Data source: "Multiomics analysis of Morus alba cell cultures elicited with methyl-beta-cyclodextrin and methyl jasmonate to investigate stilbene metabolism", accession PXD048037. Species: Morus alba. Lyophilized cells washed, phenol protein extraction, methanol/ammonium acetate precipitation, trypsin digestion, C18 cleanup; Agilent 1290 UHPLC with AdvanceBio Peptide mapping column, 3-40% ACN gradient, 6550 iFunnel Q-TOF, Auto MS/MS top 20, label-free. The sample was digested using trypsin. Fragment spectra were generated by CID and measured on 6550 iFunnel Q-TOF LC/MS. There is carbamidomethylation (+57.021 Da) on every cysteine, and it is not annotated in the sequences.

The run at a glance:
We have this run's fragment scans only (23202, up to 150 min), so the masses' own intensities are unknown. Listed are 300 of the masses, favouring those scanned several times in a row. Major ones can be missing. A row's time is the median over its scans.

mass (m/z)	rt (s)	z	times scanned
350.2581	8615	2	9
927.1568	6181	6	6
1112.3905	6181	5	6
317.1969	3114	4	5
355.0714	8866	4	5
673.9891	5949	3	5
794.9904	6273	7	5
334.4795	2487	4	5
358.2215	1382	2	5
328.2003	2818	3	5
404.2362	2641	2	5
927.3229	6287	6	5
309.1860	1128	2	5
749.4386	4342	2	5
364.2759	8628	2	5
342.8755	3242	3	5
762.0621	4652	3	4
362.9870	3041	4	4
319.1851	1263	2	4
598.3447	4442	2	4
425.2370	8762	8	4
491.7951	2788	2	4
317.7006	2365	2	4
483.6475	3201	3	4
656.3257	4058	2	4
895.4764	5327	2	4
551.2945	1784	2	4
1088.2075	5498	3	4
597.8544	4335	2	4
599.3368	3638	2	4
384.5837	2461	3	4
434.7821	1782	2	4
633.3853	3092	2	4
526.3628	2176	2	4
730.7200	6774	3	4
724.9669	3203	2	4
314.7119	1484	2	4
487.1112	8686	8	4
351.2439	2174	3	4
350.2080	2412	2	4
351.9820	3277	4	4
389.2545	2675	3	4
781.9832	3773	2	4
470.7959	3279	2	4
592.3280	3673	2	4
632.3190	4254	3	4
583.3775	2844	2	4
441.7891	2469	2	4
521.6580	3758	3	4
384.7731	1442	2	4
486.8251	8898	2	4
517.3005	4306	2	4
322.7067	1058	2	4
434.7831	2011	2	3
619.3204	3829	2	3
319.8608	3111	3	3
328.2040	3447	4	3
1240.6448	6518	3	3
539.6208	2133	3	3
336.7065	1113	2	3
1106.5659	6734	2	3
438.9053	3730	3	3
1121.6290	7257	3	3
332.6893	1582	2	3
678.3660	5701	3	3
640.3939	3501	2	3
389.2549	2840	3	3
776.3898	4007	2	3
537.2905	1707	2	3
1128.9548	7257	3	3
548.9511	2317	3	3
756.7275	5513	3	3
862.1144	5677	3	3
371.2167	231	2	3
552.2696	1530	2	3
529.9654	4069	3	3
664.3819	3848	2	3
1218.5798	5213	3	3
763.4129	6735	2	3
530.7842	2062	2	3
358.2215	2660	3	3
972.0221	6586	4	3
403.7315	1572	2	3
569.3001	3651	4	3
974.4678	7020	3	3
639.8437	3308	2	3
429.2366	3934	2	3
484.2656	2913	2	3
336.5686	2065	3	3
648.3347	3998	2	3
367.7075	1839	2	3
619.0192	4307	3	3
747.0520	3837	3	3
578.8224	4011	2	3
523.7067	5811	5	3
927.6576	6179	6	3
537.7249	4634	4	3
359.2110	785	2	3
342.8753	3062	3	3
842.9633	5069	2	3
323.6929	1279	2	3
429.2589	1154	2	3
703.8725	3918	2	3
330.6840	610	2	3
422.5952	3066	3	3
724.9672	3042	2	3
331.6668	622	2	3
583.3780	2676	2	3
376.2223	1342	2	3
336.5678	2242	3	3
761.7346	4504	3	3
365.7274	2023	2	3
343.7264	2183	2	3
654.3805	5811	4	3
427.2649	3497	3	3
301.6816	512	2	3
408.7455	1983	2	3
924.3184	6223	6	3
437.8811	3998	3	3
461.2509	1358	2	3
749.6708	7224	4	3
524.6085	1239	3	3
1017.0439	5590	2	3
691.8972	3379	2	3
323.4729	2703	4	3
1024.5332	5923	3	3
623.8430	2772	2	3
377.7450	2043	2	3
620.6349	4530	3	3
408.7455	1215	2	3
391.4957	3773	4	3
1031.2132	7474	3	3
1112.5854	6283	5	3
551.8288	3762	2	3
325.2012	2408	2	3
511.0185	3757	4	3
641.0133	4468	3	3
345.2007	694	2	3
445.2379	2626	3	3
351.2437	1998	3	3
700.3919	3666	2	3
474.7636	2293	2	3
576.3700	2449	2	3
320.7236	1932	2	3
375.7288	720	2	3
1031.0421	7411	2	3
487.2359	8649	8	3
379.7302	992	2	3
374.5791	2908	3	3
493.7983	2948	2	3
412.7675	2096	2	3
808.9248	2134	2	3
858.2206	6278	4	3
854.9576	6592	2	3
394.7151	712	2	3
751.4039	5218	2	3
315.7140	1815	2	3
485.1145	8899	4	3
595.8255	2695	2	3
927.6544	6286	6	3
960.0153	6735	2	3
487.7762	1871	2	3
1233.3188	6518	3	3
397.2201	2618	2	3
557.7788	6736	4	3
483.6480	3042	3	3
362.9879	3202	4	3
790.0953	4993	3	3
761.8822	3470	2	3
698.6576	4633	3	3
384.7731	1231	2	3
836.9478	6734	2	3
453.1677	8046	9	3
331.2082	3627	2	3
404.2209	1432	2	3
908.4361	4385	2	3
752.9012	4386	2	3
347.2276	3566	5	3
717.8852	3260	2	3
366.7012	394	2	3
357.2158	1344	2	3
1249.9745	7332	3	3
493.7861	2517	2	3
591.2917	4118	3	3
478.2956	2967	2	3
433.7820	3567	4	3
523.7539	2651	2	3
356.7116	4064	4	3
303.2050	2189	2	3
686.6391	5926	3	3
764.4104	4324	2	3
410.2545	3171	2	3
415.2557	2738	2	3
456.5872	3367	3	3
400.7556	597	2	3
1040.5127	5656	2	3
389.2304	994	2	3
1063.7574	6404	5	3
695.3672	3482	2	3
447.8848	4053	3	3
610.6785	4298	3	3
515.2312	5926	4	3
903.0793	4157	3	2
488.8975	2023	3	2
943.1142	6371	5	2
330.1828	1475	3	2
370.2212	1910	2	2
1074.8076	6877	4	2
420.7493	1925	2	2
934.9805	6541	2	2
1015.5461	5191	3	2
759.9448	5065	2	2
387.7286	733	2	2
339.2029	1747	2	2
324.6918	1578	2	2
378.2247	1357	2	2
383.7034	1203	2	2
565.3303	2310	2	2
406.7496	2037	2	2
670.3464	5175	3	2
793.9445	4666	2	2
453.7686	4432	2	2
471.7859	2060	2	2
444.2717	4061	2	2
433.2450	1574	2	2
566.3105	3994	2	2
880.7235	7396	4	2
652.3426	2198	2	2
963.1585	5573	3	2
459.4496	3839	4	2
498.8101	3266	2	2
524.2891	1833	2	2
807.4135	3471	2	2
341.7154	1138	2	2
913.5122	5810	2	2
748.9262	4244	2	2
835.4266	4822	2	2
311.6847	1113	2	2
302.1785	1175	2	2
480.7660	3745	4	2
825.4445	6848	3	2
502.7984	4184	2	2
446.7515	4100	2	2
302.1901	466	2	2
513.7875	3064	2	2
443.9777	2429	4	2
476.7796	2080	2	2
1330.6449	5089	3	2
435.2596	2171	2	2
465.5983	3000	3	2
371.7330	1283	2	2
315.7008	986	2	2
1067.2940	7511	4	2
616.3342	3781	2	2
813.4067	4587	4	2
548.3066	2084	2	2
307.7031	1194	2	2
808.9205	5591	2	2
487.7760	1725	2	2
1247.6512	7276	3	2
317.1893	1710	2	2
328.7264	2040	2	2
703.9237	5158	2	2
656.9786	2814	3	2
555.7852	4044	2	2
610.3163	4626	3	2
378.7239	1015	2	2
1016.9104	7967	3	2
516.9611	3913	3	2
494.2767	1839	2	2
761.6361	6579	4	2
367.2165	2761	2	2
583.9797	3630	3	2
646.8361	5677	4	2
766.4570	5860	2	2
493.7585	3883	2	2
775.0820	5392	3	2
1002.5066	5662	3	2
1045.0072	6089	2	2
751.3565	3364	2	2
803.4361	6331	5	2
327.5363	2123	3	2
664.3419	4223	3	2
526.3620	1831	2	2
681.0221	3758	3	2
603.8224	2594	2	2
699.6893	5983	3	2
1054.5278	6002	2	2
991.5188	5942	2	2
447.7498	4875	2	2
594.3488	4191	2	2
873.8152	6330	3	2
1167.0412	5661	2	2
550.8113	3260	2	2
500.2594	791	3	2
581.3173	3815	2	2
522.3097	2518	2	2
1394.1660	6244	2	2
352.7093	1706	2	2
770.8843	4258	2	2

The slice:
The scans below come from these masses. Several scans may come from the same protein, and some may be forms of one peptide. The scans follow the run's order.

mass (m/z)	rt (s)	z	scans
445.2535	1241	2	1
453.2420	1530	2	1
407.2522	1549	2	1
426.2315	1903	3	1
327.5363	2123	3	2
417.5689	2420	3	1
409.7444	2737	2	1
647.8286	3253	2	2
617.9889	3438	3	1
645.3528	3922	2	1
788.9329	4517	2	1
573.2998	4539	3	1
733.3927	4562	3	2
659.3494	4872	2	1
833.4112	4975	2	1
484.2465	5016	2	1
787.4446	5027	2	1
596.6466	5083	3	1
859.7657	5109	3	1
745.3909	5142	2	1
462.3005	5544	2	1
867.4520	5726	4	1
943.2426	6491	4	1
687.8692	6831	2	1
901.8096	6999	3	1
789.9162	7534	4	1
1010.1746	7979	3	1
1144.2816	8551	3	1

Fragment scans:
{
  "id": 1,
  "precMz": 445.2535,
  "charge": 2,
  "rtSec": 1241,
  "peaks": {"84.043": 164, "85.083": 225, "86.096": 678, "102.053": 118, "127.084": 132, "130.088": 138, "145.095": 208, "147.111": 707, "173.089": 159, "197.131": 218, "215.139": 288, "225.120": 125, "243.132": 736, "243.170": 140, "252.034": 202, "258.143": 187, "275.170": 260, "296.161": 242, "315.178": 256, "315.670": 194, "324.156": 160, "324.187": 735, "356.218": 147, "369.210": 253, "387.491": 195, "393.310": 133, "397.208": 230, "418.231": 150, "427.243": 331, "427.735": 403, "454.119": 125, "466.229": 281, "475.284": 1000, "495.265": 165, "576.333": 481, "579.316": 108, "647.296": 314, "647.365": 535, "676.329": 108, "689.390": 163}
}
Peak labels:
147.111,y1+ +K
275.170,y2+ +Q
475.284,y4+ +SI
576.333,y5+ +T
647.365,y6+ +A
324.187,y6++
243.132,b2+ +EL
130.088,y1-NH3+
258.143,y2-NH3+
315.178,y6-H2O++
315.670,y6-NH3++
225.120,b2-H2O+
296.161,b3-H2O+
397.208,b4-H2O+
102.053,a1+
215.139,a2+
145.095,internal-AT-CO
173.089,internal-AT
84.043,immonium E-H2O
86.096,immonium L/I
Top candidate: ELATSIQK
Confidence: very likely
From: Malate dehydrogenase (L484_016089, W9RYI8, Morus notabilis)

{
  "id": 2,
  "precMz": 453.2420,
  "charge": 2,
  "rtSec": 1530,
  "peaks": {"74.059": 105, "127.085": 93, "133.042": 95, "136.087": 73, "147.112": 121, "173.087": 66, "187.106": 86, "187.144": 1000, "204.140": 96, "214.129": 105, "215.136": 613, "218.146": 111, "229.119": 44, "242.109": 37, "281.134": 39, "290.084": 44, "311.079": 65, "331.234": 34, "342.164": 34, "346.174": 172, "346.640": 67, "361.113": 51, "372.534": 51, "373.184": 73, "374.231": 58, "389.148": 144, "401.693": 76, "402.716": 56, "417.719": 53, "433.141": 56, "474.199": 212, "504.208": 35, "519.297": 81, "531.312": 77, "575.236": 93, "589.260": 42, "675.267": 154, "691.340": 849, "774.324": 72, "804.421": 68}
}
Peak labels:
147.112,y1+ +K
218.146,y2+ +A
331.234,y3+ +I
531.312,y5+ +EA
691.340,y6+ +C
346.174,y6++
804.421,y7+ +L
402.716,y7++
215.136,b2+ +TL
504.208,b4+ +CE
575.236,b5+ +A
74.059,a1+
187.144,a2+
361.113,internal-CEA
474.199,internal-LCEA
133.042,immonium C(cam)
Top candidate: TLCEAIAK
Confidence: near certain
From: Malate dehydrogenase (L484_016089, W9RYI8, Morus notabilis)

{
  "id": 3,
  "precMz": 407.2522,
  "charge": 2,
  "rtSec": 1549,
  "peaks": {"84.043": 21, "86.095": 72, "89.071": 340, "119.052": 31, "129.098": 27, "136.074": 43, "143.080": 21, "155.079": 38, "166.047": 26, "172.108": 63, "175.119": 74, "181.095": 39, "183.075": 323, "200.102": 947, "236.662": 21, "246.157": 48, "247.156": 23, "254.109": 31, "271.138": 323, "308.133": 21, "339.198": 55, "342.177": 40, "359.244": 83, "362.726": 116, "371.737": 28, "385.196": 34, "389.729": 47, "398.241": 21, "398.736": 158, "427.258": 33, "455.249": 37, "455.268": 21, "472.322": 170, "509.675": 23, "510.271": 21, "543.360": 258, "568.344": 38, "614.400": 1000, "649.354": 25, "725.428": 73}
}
Peak labels: -
Top candidate: unassigned

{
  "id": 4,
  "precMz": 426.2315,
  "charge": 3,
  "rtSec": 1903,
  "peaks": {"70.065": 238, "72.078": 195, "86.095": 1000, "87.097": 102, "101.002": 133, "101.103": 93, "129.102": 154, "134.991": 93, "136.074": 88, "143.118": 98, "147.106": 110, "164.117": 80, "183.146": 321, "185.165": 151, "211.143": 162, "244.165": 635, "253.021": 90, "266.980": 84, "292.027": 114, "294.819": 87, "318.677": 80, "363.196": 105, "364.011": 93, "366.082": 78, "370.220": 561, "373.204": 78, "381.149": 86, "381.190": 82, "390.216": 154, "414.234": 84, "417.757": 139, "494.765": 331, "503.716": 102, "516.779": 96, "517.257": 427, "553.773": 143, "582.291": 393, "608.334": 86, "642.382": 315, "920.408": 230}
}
Peak labels: -
Top candidate: unknown

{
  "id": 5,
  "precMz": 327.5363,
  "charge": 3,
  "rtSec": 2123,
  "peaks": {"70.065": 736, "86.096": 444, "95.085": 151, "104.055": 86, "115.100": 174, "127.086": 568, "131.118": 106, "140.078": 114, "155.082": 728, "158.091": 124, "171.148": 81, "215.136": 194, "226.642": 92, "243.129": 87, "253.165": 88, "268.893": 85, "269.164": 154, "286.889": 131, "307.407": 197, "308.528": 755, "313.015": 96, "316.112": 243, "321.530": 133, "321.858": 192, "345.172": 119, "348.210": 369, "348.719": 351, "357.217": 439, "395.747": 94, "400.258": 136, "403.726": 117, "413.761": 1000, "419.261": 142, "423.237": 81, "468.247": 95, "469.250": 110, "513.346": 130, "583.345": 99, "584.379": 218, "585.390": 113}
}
Peak labels:
513.346,y4+
584.379,y5+ +A
357.217,y6++ +E
413.761,y7++ +L
308.528,y8+++ +P
155.082,b2+ +GP
468.247,b5+ +LEA
348.210,y6-H2O++
127.086,a2+
321.530,parent-H2O+++
321.858,parent-NH3+++
70.065,immonium P
86.096,immonium L/I
Top candidate: GPLEALRPK
Confidence: very likely
From: Negatively light-regulated protein (L484_010346, W9RND1, Morus notabilis)

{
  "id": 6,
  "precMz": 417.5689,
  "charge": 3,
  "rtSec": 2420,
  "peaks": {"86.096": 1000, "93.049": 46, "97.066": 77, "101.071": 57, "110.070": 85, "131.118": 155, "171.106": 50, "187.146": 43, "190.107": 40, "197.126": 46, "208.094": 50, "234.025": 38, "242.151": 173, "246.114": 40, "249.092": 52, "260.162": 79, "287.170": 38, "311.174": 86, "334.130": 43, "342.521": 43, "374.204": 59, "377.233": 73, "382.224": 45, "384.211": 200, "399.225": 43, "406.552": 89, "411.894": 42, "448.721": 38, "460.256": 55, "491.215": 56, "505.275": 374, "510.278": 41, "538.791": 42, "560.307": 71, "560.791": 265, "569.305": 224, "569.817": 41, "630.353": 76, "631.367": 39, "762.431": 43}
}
Peak labels:
460.256,y4+
287.170,y5++ +L
630.353,y6+ +G
384.211,y7++ +H
505.275,y9++ +LE
569.305,y10++ +Q
242.151,b2+ +LQ
311.174,b5++ +LEH
538.791,b10++
560.307,y10-H2O++
560.791,y10-NH3++
411.894,parent-NH3+++
399.225,internal-LAVD
86.096,immonium L/I
101.071,immonium Q
110.070,immonium H
Top candidate: LQLEHGLAVDR
Confidence: near certain
From: Putative 3,4-dihydroxy-2-butanone kinase (L484_011342, W9R970, Morus notabilis)

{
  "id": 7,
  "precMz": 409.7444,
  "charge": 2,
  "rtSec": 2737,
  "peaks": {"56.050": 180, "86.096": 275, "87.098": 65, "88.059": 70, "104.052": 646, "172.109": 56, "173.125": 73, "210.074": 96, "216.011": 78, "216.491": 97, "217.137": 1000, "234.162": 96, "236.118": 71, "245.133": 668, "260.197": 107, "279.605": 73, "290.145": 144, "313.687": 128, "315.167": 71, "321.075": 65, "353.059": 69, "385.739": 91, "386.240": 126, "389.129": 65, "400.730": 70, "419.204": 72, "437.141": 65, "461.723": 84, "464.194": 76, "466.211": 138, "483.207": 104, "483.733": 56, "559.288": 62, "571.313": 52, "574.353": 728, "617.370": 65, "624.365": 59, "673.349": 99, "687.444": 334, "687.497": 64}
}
Peak labels: -
Top candidate: no confident match

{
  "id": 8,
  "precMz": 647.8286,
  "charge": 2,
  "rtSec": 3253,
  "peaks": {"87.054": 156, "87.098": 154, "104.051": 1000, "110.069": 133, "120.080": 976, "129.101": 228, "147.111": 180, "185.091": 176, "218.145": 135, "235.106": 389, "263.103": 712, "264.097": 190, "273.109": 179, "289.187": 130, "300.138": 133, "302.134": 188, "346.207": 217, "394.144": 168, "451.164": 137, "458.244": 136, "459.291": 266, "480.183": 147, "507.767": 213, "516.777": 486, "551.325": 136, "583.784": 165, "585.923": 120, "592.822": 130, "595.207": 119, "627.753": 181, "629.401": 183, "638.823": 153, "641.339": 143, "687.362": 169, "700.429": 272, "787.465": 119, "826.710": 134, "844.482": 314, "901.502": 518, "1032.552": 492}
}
Peak labels: -
Top candidate: no peptide assigned

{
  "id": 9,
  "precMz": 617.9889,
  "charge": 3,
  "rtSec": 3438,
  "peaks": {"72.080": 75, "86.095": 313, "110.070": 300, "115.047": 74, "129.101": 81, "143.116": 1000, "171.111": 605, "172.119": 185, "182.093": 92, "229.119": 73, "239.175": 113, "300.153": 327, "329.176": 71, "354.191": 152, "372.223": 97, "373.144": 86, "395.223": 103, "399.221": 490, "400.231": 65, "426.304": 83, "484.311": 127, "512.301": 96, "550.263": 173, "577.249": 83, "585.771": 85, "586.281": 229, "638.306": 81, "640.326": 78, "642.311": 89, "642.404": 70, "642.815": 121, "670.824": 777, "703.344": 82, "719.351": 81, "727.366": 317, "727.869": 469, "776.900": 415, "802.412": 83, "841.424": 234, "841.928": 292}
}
Peak labels:
703.344,y6+
802.412,y7+ +V
585.771,y10++ +ACH
642.311,y11++ +L
670.824,y12++ +G
727.366,y13++ +L
776.900,y14++ +V
841.424,y15++ +E
171.111,b2+ +GI
300.153,b3+ +E
399.221,b4+ +V
512.301,b5+ +L
143.116,a2+
484.311,a5+
72.080,immonium V
86.095,immonium L/I
110.070,immonium H
642.815,y11++ M+1
727.869,y13++ M+1
841.928,y15++ M+1
Top candidate: GIEVLGLACHVSNAQQR
Confidence: near certain
From: Dehydrogenase/reductase SDR family member 4 (L484_013612, W9QX41, Morus notabilis)

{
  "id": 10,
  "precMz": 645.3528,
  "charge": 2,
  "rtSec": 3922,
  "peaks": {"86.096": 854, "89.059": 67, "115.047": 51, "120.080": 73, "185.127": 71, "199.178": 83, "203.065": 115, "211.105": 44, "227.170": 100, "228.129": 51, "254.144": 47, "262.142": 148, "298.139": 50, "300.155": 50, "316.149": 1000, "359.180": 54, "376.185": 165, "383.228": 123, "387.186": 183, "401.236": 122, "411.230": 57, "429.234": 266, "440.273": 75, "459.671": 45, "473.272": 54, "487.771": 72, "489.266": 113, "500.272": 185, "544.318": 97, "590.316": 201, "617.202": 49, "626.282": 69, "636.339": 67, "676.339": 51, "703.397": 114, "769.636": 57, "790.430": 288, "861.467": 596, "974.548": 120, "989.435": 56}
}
Peak labels:
262.142,y2+ +DK
376.185,y3+ +N
489.266,y4+ +L
590.316,y5+ +T
703.397,y6+ +L
790.430,y7+ +S
861.467,y8+ +A
974.548,y9+ +I
487.771,y9++
544.318,y10++ +L
203.065,b2+ +SD
316.149,b3+ +L
429.234,b4+ +I
500.272,b5+ +A
298.139,b3-H2O+
411.230,b4-H2O+
401.236,a4+
636.339,parent-H2O++
185.127,internal-IA
86.096,immonium L/I
Top candidate: SDLIASLTLNDK
Confidence: near certain
From: Mitochondrial outer membrane protein porin of 36 kDa (L484_021090, W9R9M3, Morus notabilis)

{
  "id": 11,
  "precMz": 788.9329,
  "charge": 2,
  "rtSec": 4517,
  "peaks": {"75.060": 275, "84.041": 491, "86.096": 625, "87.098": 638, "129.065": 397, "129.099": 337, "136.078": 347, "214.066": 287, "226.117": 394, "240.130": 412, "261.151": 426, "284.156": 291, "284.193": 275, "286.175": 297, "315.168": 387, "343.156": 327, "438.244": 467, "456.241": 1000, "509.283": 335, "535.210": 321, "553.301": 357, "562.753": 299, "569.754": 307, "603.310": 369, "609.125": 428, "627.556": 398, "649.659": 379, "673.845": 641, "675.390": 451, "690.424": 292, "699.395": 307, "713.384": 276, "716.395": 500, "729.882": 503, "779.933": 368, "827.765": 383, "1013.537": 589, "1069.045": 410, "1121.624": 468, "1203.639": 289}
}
Peak labels: -
Top candidate: no reliable match

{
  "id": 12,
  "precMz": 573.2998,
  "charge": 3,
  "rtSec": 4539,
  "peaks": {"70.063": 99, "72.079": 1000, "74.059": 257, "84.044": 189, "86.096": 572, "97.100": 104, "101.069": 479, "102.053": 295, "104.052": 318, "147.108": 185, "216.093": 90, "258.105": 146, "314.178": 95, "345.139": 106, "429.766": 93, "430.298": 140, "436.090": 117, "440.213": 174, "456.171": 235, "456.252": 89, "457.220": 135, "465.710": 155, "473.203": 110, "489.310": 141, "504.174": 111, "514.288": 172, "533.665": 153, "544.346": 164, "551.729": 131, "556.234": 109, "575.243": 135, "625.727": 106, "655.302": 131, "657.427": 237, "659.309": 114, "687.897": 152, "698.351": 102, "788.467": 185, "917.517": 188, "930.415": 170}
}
Peak labels:
74.059,y1++ +K
430.298,y4+ +LAV
544.346,y5+ +N
657.427,y6+ +L
788.467,y7+ +M
917.517,y8+ +E
345.139,b3+ +TNE
473.203,b4+ +Q
930.415,b8+
514.288,y9-H2O++
456.171,b4-NH3+
556.234,b5-H2O+
655.302,b6-H2O+
258.105,internal-EQ
72.079,immonium V
84.044,immonium E-H2O
86.096,immonium L/I
101.069,immonium Q
102.053,immonium E
104.052,immonium M
Top candidate: TNEQTVQEMLNLAVK
Confidence: near certain
From: 26S proteasome non-ATPase regulatory subunit 14 (L484_003377, W9R085, Morus notabilis)

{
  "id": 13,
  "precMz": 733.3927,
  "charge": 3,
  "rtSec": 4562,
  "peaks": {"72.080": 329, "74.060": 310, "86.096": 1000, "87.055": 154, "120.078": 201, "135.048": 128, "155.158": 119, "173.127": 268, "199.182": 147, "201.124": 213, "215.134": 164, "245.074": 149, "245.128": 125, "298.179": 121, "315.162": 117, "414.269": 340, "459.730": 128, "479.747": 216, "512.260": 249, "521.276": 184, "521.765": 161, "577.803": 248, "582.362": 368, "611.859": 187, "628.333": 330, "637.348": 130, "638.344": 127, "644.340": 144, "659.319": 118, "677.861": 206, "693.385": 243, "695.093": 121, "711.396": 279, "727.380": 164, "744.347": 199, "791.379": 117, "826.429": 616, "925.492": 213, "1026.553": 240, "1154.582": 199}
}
Peak labels:
74.060,y1++ +K
414.269,y4+ +PGL
582.362,y6+ +PA
711.396,y7+ +E
826.429,y8+ +D
925.492,y9+ +V
1026.553,y10+ +T
744.347,b7+
693.385,y7-H2O+
1154.582,b11-H2O+
727.380,parent-H2O+++
173.127,internal-TV-CO
201.124,internal-TV
245.074,internal-DE
315.162,internal-SNL
72.080,immonium V
86.096,immonium L/I
87.055,immonium N
Top candidate: VDTNSNLLTTITVDEPAPGLK
Confidence: very likely
From: Mitochondrial outer membrane protein porin of 36 kDa (L484_021090, W9R9M3, Morus notabilis)

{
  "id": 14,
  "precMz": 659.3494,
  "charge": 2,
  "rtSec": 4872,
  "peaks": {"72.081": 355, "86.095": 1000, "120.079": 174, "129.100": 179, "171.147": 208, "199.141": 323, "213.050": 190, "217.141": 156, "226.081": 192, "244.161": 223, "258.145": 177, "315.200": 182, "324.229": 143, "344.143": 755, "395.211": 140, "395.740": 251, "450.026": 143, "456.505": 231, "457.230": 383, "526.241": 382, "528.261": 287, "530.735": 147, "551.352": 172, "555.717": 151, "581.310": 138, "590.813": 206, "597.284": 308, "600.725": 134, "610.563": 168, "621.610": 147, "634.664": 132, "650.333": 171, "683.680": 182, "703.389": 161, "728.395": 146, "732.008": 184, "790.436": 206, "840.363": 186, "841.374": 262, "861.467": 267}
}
Peak labels:
703.389,y6+
790.436,y7+ +S
861.467,y8+ +A
344.143,b3+ +(fo)-SDL
457.230,b4+ +I
528.261,b5+ +A
728.395,b7+ +SL
213.050,b2-H2O+
597.284,b6-H2O+
650.333,parent-H2O++
86.095,immonium L/I
Top candidate: (fo)-SDLIASLTLNDK
Confidence: toss-up
From: Mitochondrial outer membrane protein porin of 36 kDa (L484_021090, W9R9M3, Morus notabilis), if the peptide is right

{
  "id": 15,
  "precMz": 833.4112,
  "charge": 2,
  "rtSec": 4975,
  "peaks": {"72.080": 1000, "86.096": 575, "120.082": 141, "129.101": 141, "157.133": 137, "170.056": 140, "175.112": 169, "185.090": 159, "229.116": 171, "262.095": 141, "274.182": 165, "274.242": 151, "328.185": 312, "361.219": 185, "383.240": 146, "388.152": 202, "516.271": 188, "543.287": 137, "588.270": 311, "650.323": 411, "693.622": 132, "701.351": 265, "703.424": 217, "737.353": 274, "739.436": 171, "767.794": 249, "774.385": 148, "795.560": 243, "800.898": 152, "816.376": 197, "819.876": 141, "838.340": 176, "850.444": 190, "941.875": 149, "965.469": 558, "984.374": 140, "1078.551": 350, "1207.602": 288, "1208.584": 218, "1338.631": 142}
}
Peak labels:
274.182,y2+ +VR
361.219,y3+ +S
650.323,y6+ +SMA
737.353,y7+ +S
850.444,y8+ +L
965.469,y9+ +D
1078.551,y10+ +L
1207.602,y11+ +E
1338.631,y12+ +M
229.116,b2+ +ID
328.185,b3+ +V
588.270,b5+ +ME
701.351,b6+ +L
816.376,b7+ +D
72.080,immonium V
86.096,immonium L/I
Top candidate: IDVMELDLSSMASVR
Confidence: near certain
From: Short-chain dehydrogenase TIC 32 (L484_024263, W9QPK6, Morus notabilis)

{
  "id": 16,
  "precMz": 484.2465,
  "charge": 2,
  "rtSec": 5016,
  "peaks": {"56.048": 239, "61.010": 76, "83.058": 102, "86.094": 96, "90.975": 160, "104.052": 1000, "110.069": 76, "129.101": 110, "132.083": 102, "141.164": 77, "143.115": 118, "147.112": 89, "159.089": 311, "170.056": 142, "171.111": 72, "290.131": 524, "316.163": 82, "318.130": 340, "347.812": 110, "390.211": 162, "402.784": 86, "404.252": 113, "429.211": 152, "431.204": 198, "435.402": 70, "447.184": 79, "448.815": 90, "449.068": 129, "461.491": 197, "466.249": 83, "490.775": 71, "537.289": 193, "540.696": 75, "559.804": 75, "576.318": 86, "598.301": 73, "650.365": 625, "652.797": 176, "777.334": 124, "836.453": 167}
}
Peak labels:
147.112,y1+ +K
390.211,y3+ +GW
537.289,y4+ +F
650.365,y5+ +I
836.453,y6+ +W
318.130,b2+ +MW
431.204,b3+ +I
129.101,y1-H2O+
316.163,y2-NH3+
290.131,a2+
86.094,immonium L/I
104.052,immonium M
159.089,immonium W
Top candidate: MWIFGWK
Confidence: near certain
From: Short-chain dehydrogenase TIC 32 (L484_024263, W9QPK6, Morus notabilis)

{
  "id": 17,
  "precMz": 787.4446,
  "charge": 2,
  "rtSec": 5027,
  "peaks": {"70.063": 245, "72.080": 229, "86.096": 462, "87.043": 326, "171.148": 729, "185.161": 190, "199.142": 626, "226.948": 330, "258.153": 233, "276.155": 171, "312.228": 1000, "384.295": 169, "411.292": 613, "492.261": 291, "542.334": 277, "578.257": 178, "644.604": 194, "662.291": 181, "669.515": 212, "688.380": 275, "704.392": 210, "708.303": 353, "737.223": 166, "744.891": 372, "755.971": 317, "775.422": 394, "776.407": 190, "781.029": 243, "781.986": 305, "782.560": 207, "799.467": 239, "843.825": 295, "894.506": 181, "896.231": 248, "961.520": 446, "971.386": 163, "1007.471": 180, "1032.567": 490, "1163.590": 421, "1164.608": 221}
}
Peak labels:
276.155,y2+ +EK
704.392,y6+
775.422,y7+ +A
961.520,y9+ +SV
1032.567,y10+ +A
1163.590,y11+ +M
688.380,y13++ +LV
199.142,b2+ +VV
312.228,b3+ +L
411.292,b4+ +V
542.334,b5+ +M
799.467,b8+ +ASV
171.148,a2+
72.080,immonium V
86.096,immonium L/I
Top candidate: VVLVMASVADTLVEK
Confidence: near certain
From: NADP-dependent glyceraldehyde-3-phosphate dehydrogenase (L484_014472, W9R5Q7, Morus notabilis)

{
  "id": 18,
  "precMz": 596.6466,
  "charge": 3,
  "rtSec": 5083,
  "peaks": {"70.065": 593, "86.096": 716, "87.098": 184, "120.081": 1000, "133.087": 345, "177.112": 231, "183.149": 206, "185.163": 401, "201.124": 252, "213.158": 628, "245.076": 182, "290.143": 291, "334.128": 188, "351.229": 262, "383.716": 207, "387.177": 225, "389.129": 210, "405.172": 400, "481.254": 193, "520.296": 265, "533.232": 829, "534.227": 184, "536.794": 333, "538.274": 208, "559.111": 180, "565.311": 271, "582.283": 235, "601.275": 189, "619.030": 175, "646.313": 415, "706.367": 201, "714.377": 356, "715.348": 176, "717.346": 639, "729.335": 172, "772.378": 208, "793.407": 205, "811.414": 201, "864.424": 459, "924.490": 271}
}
Peak labels:
290.143,y2+ +DR
405.172,y3+ +D
533.232,y4+ +Q
646.313,y5+ +L
717.346,y6+ +A
864.424,y7+ +F
213.158,b2+ +VL
601.275,b6+
714.377,b7+ +L
811.414,b8+ +P
924.490,b9+ +I
793.407,b8-H2O+
185.163,a2+
245.076,internal-ED
389.129,internal-GSED
70.065,immonium P
86.096,immonium L/I
120.081,immonium F
Top candidate: VLGSEDLPIFALQDDR
Confidence: near certain
From: Poly(RC)-binding protein 1 (L484_024555, W9RHP7, Morus notabilis)

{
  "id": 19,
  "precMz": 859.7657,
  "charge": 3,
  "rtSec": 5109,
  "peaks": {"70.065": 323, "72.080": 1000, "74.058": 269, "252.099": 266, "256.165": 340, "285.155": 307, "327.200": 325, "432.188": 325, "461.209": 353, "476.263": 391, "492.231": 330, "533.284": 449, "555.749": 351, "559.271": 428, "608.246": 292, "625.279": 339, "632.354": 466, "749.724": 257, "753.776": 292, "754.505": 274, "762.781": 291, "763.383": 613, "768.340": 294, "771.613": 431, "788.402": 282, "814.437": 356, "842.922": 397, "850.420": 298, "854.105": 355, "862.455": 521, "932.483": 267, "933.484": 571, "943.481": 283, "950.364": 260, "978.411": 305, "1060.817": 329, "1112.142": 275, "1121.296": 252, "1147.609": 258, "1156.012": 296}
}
Peak labels:
476.263,y4+
533.284,y5+ +G
632.354,y6+ +V
763.383,y7+ +M
862.455,y8+ +V
933.484,y9+ +A
256.165,b3+ +GVV
327.200,b4+ +A
814.437,b9+
943.481,b10+ +E
854.105,parent-NH3+++
285.155,internal-NVA
70.065,immonium P
72.080,immonium V
74.058,immonium T
Top candidate: GVVATTDAVEACTGVNVAVMVGGFPR
Confidence: very likely
From: Malate dehydrogenase (L484_021433, W9RPQ1, Morus notabilis)

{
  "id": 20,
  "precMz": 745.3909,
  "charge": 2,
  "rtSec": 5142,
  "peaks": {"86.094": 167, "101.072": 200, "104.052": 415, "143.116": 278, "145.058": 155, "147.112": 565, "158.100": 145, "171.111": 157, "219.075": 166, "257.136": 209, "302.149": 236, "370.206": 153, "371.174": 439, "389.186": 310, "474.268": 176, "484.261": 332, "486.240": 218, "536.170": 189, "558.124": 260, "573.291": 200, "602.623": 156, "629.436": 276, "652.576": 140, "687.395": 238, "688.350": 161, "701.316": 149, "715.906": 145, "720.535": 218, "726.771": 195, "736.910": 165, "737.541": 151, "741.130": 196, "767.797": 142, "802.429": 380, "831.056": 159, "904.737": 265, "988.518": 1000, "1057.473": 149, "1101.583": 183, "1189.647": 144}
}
Peak labels:
147.112,y1+ +K
687.395,y6+
802.429,y7+ +D
988.518,y8+ +W
1101.583,y9+ +I
171.111,b2+ +GI
302.149,b3+ +M
389.186,b4+ +S
688.350,b6+ +IW
486.240,y8-NH3++
371.174,b4-H2O+
484.261,b5-H2O+
143.116,a2+
86.094,immonium L/I
104.052,immonium M
Top candidate: GIMSIWDQADLIK
Confidence: near certain
From: fructokinase (L484_002798, W9SXQ4, Morus notabilis)

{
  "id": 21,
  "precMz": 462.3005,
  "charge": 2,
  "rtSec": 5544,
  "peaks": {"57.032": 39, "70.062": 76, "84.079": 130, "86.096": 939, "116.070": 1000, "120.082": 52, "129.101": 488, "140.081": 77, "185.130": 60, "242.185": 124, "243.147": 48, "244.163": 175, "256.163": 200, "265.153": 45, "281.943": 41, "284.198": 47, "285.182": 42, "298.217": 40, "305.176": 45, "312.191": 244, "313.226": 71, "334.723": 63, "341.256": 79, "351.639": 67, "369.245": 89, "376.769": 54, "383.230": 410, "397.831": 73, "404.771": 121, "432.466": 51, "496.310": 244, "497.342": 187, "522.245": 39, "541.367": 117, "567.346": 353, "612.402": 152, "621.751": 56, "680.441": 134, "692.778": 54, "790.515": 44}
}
Peak labels:
116.070,y1+ +P
244.163,y2+ +K
541.367,y5+ +LAL
612.402,y6+ +A
312.191,b3+ +(fo)-IGL
383.230,b4+ +A
496.310,b5+ +L
567.346,b6+ +A
680.441,b7+ +L
404.771,b8++ +K
790.515,b8-H2O+
284.198,a3+
242.185,internal-LK
256.163,internal-ALA
369.245,internal-LALA
84.079,immonium K-NH3
86.096,immonium L/I
Top candidate: (fo)-IGLALALKP
Confidence: likely
Other contenders: (fo)-LGLALALKP - long shot
These differ only by I and L, which have the same mass.
From: Mitochondrial outer membrane protein porin of 36 kDa (L484_021090, W9R9M3, Morus notabilis)

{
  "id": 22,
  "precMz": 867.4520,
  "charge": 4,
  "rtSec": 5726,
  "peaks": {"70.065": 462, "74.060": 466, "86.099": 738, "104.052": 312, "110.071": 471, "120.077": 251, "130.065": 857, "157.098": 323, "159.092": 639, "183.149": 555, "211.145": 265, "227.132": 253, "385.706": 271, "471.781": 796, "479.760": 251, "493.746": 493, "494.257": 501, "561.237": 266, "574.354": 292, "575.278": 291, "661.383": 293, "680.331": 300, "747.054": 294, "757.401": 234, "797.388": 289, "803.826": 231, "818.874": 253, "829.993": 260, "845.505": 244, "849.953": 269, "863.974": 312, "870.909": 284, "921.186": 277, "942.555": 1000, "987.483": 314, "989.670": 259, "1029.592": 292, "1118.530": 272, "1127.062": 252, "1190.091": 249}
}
Peak labels:
74.060,y1++ +K
574.354,y6+
661.383,y7+ +S
845.505,y9+ +LA
942.555,y10+ +P
471.781,y10++
1029.592,y11+ +S
493.746,b8++
575.278,b14+++
757.401,y15-NH3++
863.974,y18-NH3++
1127.062,y22-H2O++
157.098,internal-GV
70.065,immonium P
110.071,immonium H
159.092,immonium W
Top candidate: HKVESEYLPLYSNYGVGLTTWSPLASGVLTGK
Confidence: very likely
From: Probable voltage-gated potassium channel subunit beta (L484_017907, W9R938, Morus notabilis)

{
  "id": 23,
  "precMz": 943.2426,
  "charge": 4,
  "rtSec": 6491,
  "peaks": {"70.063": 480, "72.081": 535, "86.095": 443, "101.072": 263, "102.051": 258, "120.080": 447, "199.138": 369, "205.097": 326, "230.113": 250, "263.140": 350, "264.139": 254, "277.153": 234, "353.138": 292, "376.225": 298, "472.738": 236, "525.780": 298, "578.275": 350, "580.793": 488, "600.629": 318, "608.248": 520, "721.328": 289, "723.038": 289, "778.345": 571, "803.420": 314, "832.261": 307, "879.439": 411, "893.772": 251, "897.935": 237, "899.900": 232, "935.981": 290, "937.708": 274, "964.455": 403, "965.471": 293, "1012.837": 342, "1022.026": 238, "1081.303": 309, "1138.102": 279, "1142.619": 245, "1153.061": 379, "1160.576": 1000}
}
Peak labels:
608.248,y5+
721.328,y6+ +I
778.345,y7+ +G
1160.576,y11+
580.793,y11++
964.455,b9+
70.063,immonium P
72.081,immonium V
86.095,immonium L/I
101.072,immonium Q
Top candidate: VVTIDGYTDVAPNNGLQLLQAVVTQPVSVGICGSER
Confidence: toss-up
From: Oryzain alpha chain (L484_021896, W9SBZ5, Morus notabilis), if the peptide is right

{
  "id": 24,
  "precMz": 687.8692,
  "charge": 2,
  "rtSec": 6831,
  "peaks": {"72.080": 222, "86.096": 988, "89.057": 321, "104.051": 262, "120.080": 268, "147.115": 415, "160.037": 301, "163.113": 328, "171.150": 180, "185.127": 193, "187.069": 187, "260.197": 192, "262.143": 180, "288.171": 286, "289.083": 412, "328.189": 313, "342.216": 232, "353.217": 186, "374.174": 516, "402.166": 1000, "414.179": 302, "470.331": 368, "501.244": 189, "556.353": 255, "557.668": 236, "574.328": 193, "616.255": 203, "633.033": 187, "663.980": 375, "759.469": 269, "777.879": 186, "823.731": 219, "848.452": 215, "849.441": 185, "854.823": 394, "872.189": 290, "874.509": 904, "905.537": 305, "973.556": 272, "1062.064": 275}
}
Peak labels:
147.115,y1+ +K
260.197,y2+ +L
470.331,y4+ +PL
759.469,y7+ +AAF
874.509,y8+ +D
973.556,y9+ +V
289.083,b2+ +(fo)-ME
402.166,b3+ +L
501.244,b4+ +V
616.255,b5+ +D
374.174,a3+
187.069,internal-DA
72.080,immonium V
86.096,immonium L/I
104.051,immonium M
120.080,immonium F
Top candidate: (fo)-MELVDAAFPLLK
Confidence: very likely
From: Malate dehydrogenase (L484_021433, W9RPQ1, Morus notabilis)

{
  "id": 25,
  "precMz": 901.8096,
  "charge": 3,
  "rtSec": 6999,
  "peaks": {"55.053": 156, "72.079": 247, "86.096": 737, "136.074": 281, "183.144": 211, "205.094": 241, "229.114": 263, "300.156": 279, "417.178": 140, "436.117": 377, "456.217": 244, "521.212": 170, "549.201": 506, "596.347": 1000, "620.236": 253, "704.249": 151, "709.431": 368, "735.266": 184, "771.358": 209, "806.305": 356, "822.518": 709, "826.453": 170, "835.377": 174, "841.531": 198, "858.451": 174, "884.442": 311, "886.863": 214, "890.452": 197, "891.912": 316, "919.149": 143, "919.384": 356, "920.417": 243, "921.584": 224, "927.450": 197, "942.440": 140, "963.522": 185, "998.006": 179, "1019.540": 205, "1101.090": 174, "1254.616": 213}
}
Peak labels:
596.347,y6+
709.431,y7+ +I
822.518,y8+ +I
921.584,y9+ +V
1101.090,y21++
205.094,b2+ +GF
300.156,internal-DAL
417.178,internal-GMDL
72.079,immonium V
86.096,immonium L/I
Top candidate: GFLGQAQLEDALTGMDLVIIPAGVPR, carrying a sodium ion in place of a proton (+21.982 Da) at an undetermined site
Confidence: toss-up
From: Malate dehydrogenase (L484_016089, W9RYI8, Morus notabilis), if the peptide is right

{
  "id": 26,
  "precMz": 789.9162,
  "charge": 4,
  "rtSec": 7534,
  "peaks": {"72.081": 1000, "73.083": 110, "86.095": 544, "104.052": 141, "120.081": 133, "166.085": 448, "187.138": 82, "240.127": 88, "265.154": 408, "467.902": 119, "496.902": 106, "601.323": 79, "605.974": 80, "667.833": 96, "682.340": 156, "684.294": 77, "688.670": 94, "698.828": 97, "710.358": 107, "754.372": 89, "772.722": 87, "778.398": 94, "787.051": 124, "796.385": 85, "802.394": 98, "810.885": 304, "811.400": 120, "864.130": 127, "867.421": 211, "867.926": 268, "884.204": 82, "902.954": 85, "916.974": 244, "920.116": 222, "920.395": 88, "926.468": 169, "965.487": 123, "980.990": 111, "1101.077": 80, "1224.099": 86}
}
Peak labels:
166.085,y1+ +F
265.154,y2+ +V
601.323,b10++
710.358,b12++ +MS
810.885,b14++ +SN
867.421,b15++ +I
916.974,b16++ +V
980.990,b17++ +Q
778.398,b21+++
802.394,b14-NH3++
1224.099,b22-NH3++
72.081,immonium V
86.095,immonium L/I
104.052,immonium M
120.081,immonium F
73.083,immonium V M+1
867.926,b15++ M+1
Top candidate: KHLE(me)EHVSNLMSSNIVQTLGTMLDTVVF
Confidence: long shot
Other contenders: KHLEE(me)HVSNLMSSNIVQTLGTMLDTVVF - long shot; K(me)HLEEHVSNLMSSNIVQTLGTMLDTVVF - long shot
The fragments leave the site open.
From: 26S proteasome non-ATPase regulatory subunit 14 (L484_003377, W9R085, Morus notabilis), if the peptide is right

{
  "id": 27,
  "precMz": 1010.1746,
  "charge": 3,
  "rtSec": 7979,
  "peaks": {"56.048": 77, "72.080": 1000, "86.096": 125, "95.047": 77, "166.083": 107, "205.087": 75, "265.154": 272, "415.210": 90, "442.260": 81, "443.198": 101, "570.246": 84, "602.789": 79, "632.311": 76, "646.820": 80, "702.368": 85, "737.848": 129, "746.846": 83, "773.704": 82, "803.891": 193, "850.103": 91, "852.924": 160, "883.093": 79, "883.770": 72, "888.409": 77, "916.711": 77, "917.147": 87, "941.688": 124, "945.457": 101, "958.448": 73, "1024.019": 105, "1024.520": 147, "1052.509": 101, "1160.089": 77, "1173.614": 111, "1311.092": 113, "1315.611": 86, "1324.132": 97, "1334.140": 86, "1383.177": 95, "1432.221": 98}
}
Peak labels:
265.154,y2+ +VF
602.789,b10++
746.846,b13++ +SSN
852.924,b15++ +IV
1024.019,b18++ +QTL
1432.221,b26++
737.848,b13-H2O++
1324.132,b24-H2O++
72.080,immonium V
86.096,immonium L/I
1024.520,b18++ M+1
Top candidate: HLE(me)EHVSNLMSSNIVQTLGTMLDTVVF
Confidence: long shot
Other contenders: HLEE(me)HVSNLMSSNIVQTLGTMLDTVVF - long shot
The fragments leave the site open.
From: 26S proteasome non-ATPase regulatory subunit 14 (L484_003377, W9R085, Morus notabilis), if the peptide is right

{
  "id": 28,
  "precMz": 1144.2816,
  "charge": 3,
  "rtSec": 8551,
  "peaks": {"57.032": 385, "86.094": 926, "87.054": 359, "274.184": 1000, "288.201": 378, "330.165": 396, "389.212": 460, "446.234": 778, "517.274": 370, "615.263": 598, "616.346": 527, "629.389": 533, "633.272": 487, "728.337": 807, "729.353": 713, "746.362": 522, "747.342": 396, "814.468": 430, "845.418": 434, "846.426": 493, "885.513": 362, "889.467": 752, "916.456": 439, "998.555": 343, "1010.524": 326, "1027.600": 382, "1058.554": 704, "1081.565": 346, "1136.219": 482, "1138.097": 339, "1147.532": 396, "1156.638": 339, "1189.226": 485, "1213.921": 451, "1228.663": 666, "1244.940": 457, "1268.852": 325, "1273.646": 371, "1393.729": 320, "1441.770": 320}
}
Peak labels: -
Top candidate: no reliable match

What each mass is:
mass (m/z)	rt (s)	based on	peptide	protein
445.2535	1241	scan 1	ELATSIQK	Malate dehydrogenase (W9RYI8)
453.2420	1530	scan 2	TLCEAIAK	Malate dehydrogenase (W9RYI8)
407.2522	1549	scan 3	unlabelled	-
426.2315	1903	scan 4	unlabelled	-
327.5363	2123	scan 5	GPLEALRPK	Negatively light-regulated protein (W9RND1)
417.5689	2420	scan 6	LQLEHGLAVDR	Putative 3,4-dihydroxy-2-butanone kinase (W9R970)
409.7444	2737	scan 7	unlabelled	-
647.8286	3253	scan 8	unlabelled	-
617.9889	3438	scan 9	GIEVLGLACHVSNAQQR	Dehydrogenase/reductase SDR family member 4 (W9QX41)
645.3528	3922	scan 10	SDLIASLTLNDK	Mitochondrial outer membrane protein porin of 36 kDa (W9R9M3)
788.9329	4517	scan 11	unlabelled	-
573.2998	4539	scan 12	TNEQTVQEMLNLAVK	26S proteasome non-ATPase regulatory subunit 14 (W9R085)
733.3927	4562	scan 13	VDTNSNLLTTITVDEPAPGLK	Mitochondrial outer membrane protein porin of 36 kDa (W9R9M3)
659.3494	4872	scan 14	(fo)-SDLIASLTLNDK (only a guess)	Mitochondrial outer membrane protein porin of 36 kDa (W9R9M3), if the peptide is right
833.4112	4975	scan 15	IDVMELDLSSMASVR	Short-chain dehydrogenase TIC 32 (W9QPK6)
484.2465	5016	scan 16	MWIFGWK	Short-chain dehydrogenase TIC 32 (W9QPK6)
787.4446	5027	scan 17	VVLVMASVADTLVEK	NADP-dependent glyceraldehyde-3-phosphate dehydrogenase (W9R5Q7)
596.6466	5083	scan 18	VLGSEDLPIFALQDDR	Poly(RC)-binding protein 1 (W9RHP7)
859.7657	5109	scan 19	GVVATTDAVEACTGVNVAVMVGGFPR	Malate dehydrogenase (W9RPQ1)
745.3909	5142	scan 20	GIMSIWDQADLIK	fructokinase (W9SXQ4)
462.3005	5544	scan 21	(fo)-IGLALALKP (I or L uncertain)	Mitochondrial outer membrane protein porin of 36 kDa (W9R9M3)
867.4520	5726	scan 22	HKVESEYLPLYSNYGVGLTTWSPLASGVLTGK	Probable voltage-gated potassium channel subunit beta (W9R938)
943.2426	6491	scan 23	VVTIDGYTDVAPNNGLQLLQAVVTQPVSVGICGSER (uncertain)	Oryzain alpha chain (W9SBZ5), if the peptide is right
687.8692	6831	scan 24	(fo)-MELVDAAFPLLK	Malate dehydrogenase (W9RPQ1)
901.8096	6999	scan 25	GFLGQAQLEDALTGMDLVIIPAGVPR, carrying a sodium ion in place of a proton (+21.982 Da) at an undetermined site (only a guess)	Malate dehydrogenase (W9RYI8), if the peptide is right
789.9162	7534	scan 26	KHLE(me)EHVSNLMSSNIVQTLGTMLDTVVF (only a guess)	26S proteasome non-ATPase regulatory subunit 14 (W9R085), if the peptide is right
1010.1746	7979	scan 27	HLE(me)EHVSNLMSSNIVQTLGTMLDTVVF (only a guess)	26S proteasome non-ATPase regulatory subunit 14 (W9R085), if the peptide is right
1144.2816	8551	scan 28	unlabelled	-

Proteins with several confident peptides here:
- Scans 1 and 2: 2 peptides of Malate dehydrogenase (L484_016089, W9RYI8, Morus notabilis). These scans cover residues 149-156 and 348-355 of its 362 residues. Scan 25 may belong here too.
- Scans 10, 13 and 21: 3 peptides of Mitochondrial outer membrane protein porin of 36 kDa (L484_021090, W9R9M3, Morus notabilis). These scans cover residues 71-91, 167-178 and 268-276 of its 276 residues. Scan 14 may belong here too.
- Scans 15 and 16: 2 peptides of Short-chain dehydrogenase TIC 32 (L484_024263, W9QPK6, Morus notabilis). These scans cover residues 1-7 and 82-96 of its 320 residues.
- Scans 19 and 24: 2 peptides of Malate dehydrogenase (L484_021433, W9RPQ1, Morus notabilis). These scans cover residues 57-94 of its 333 residues.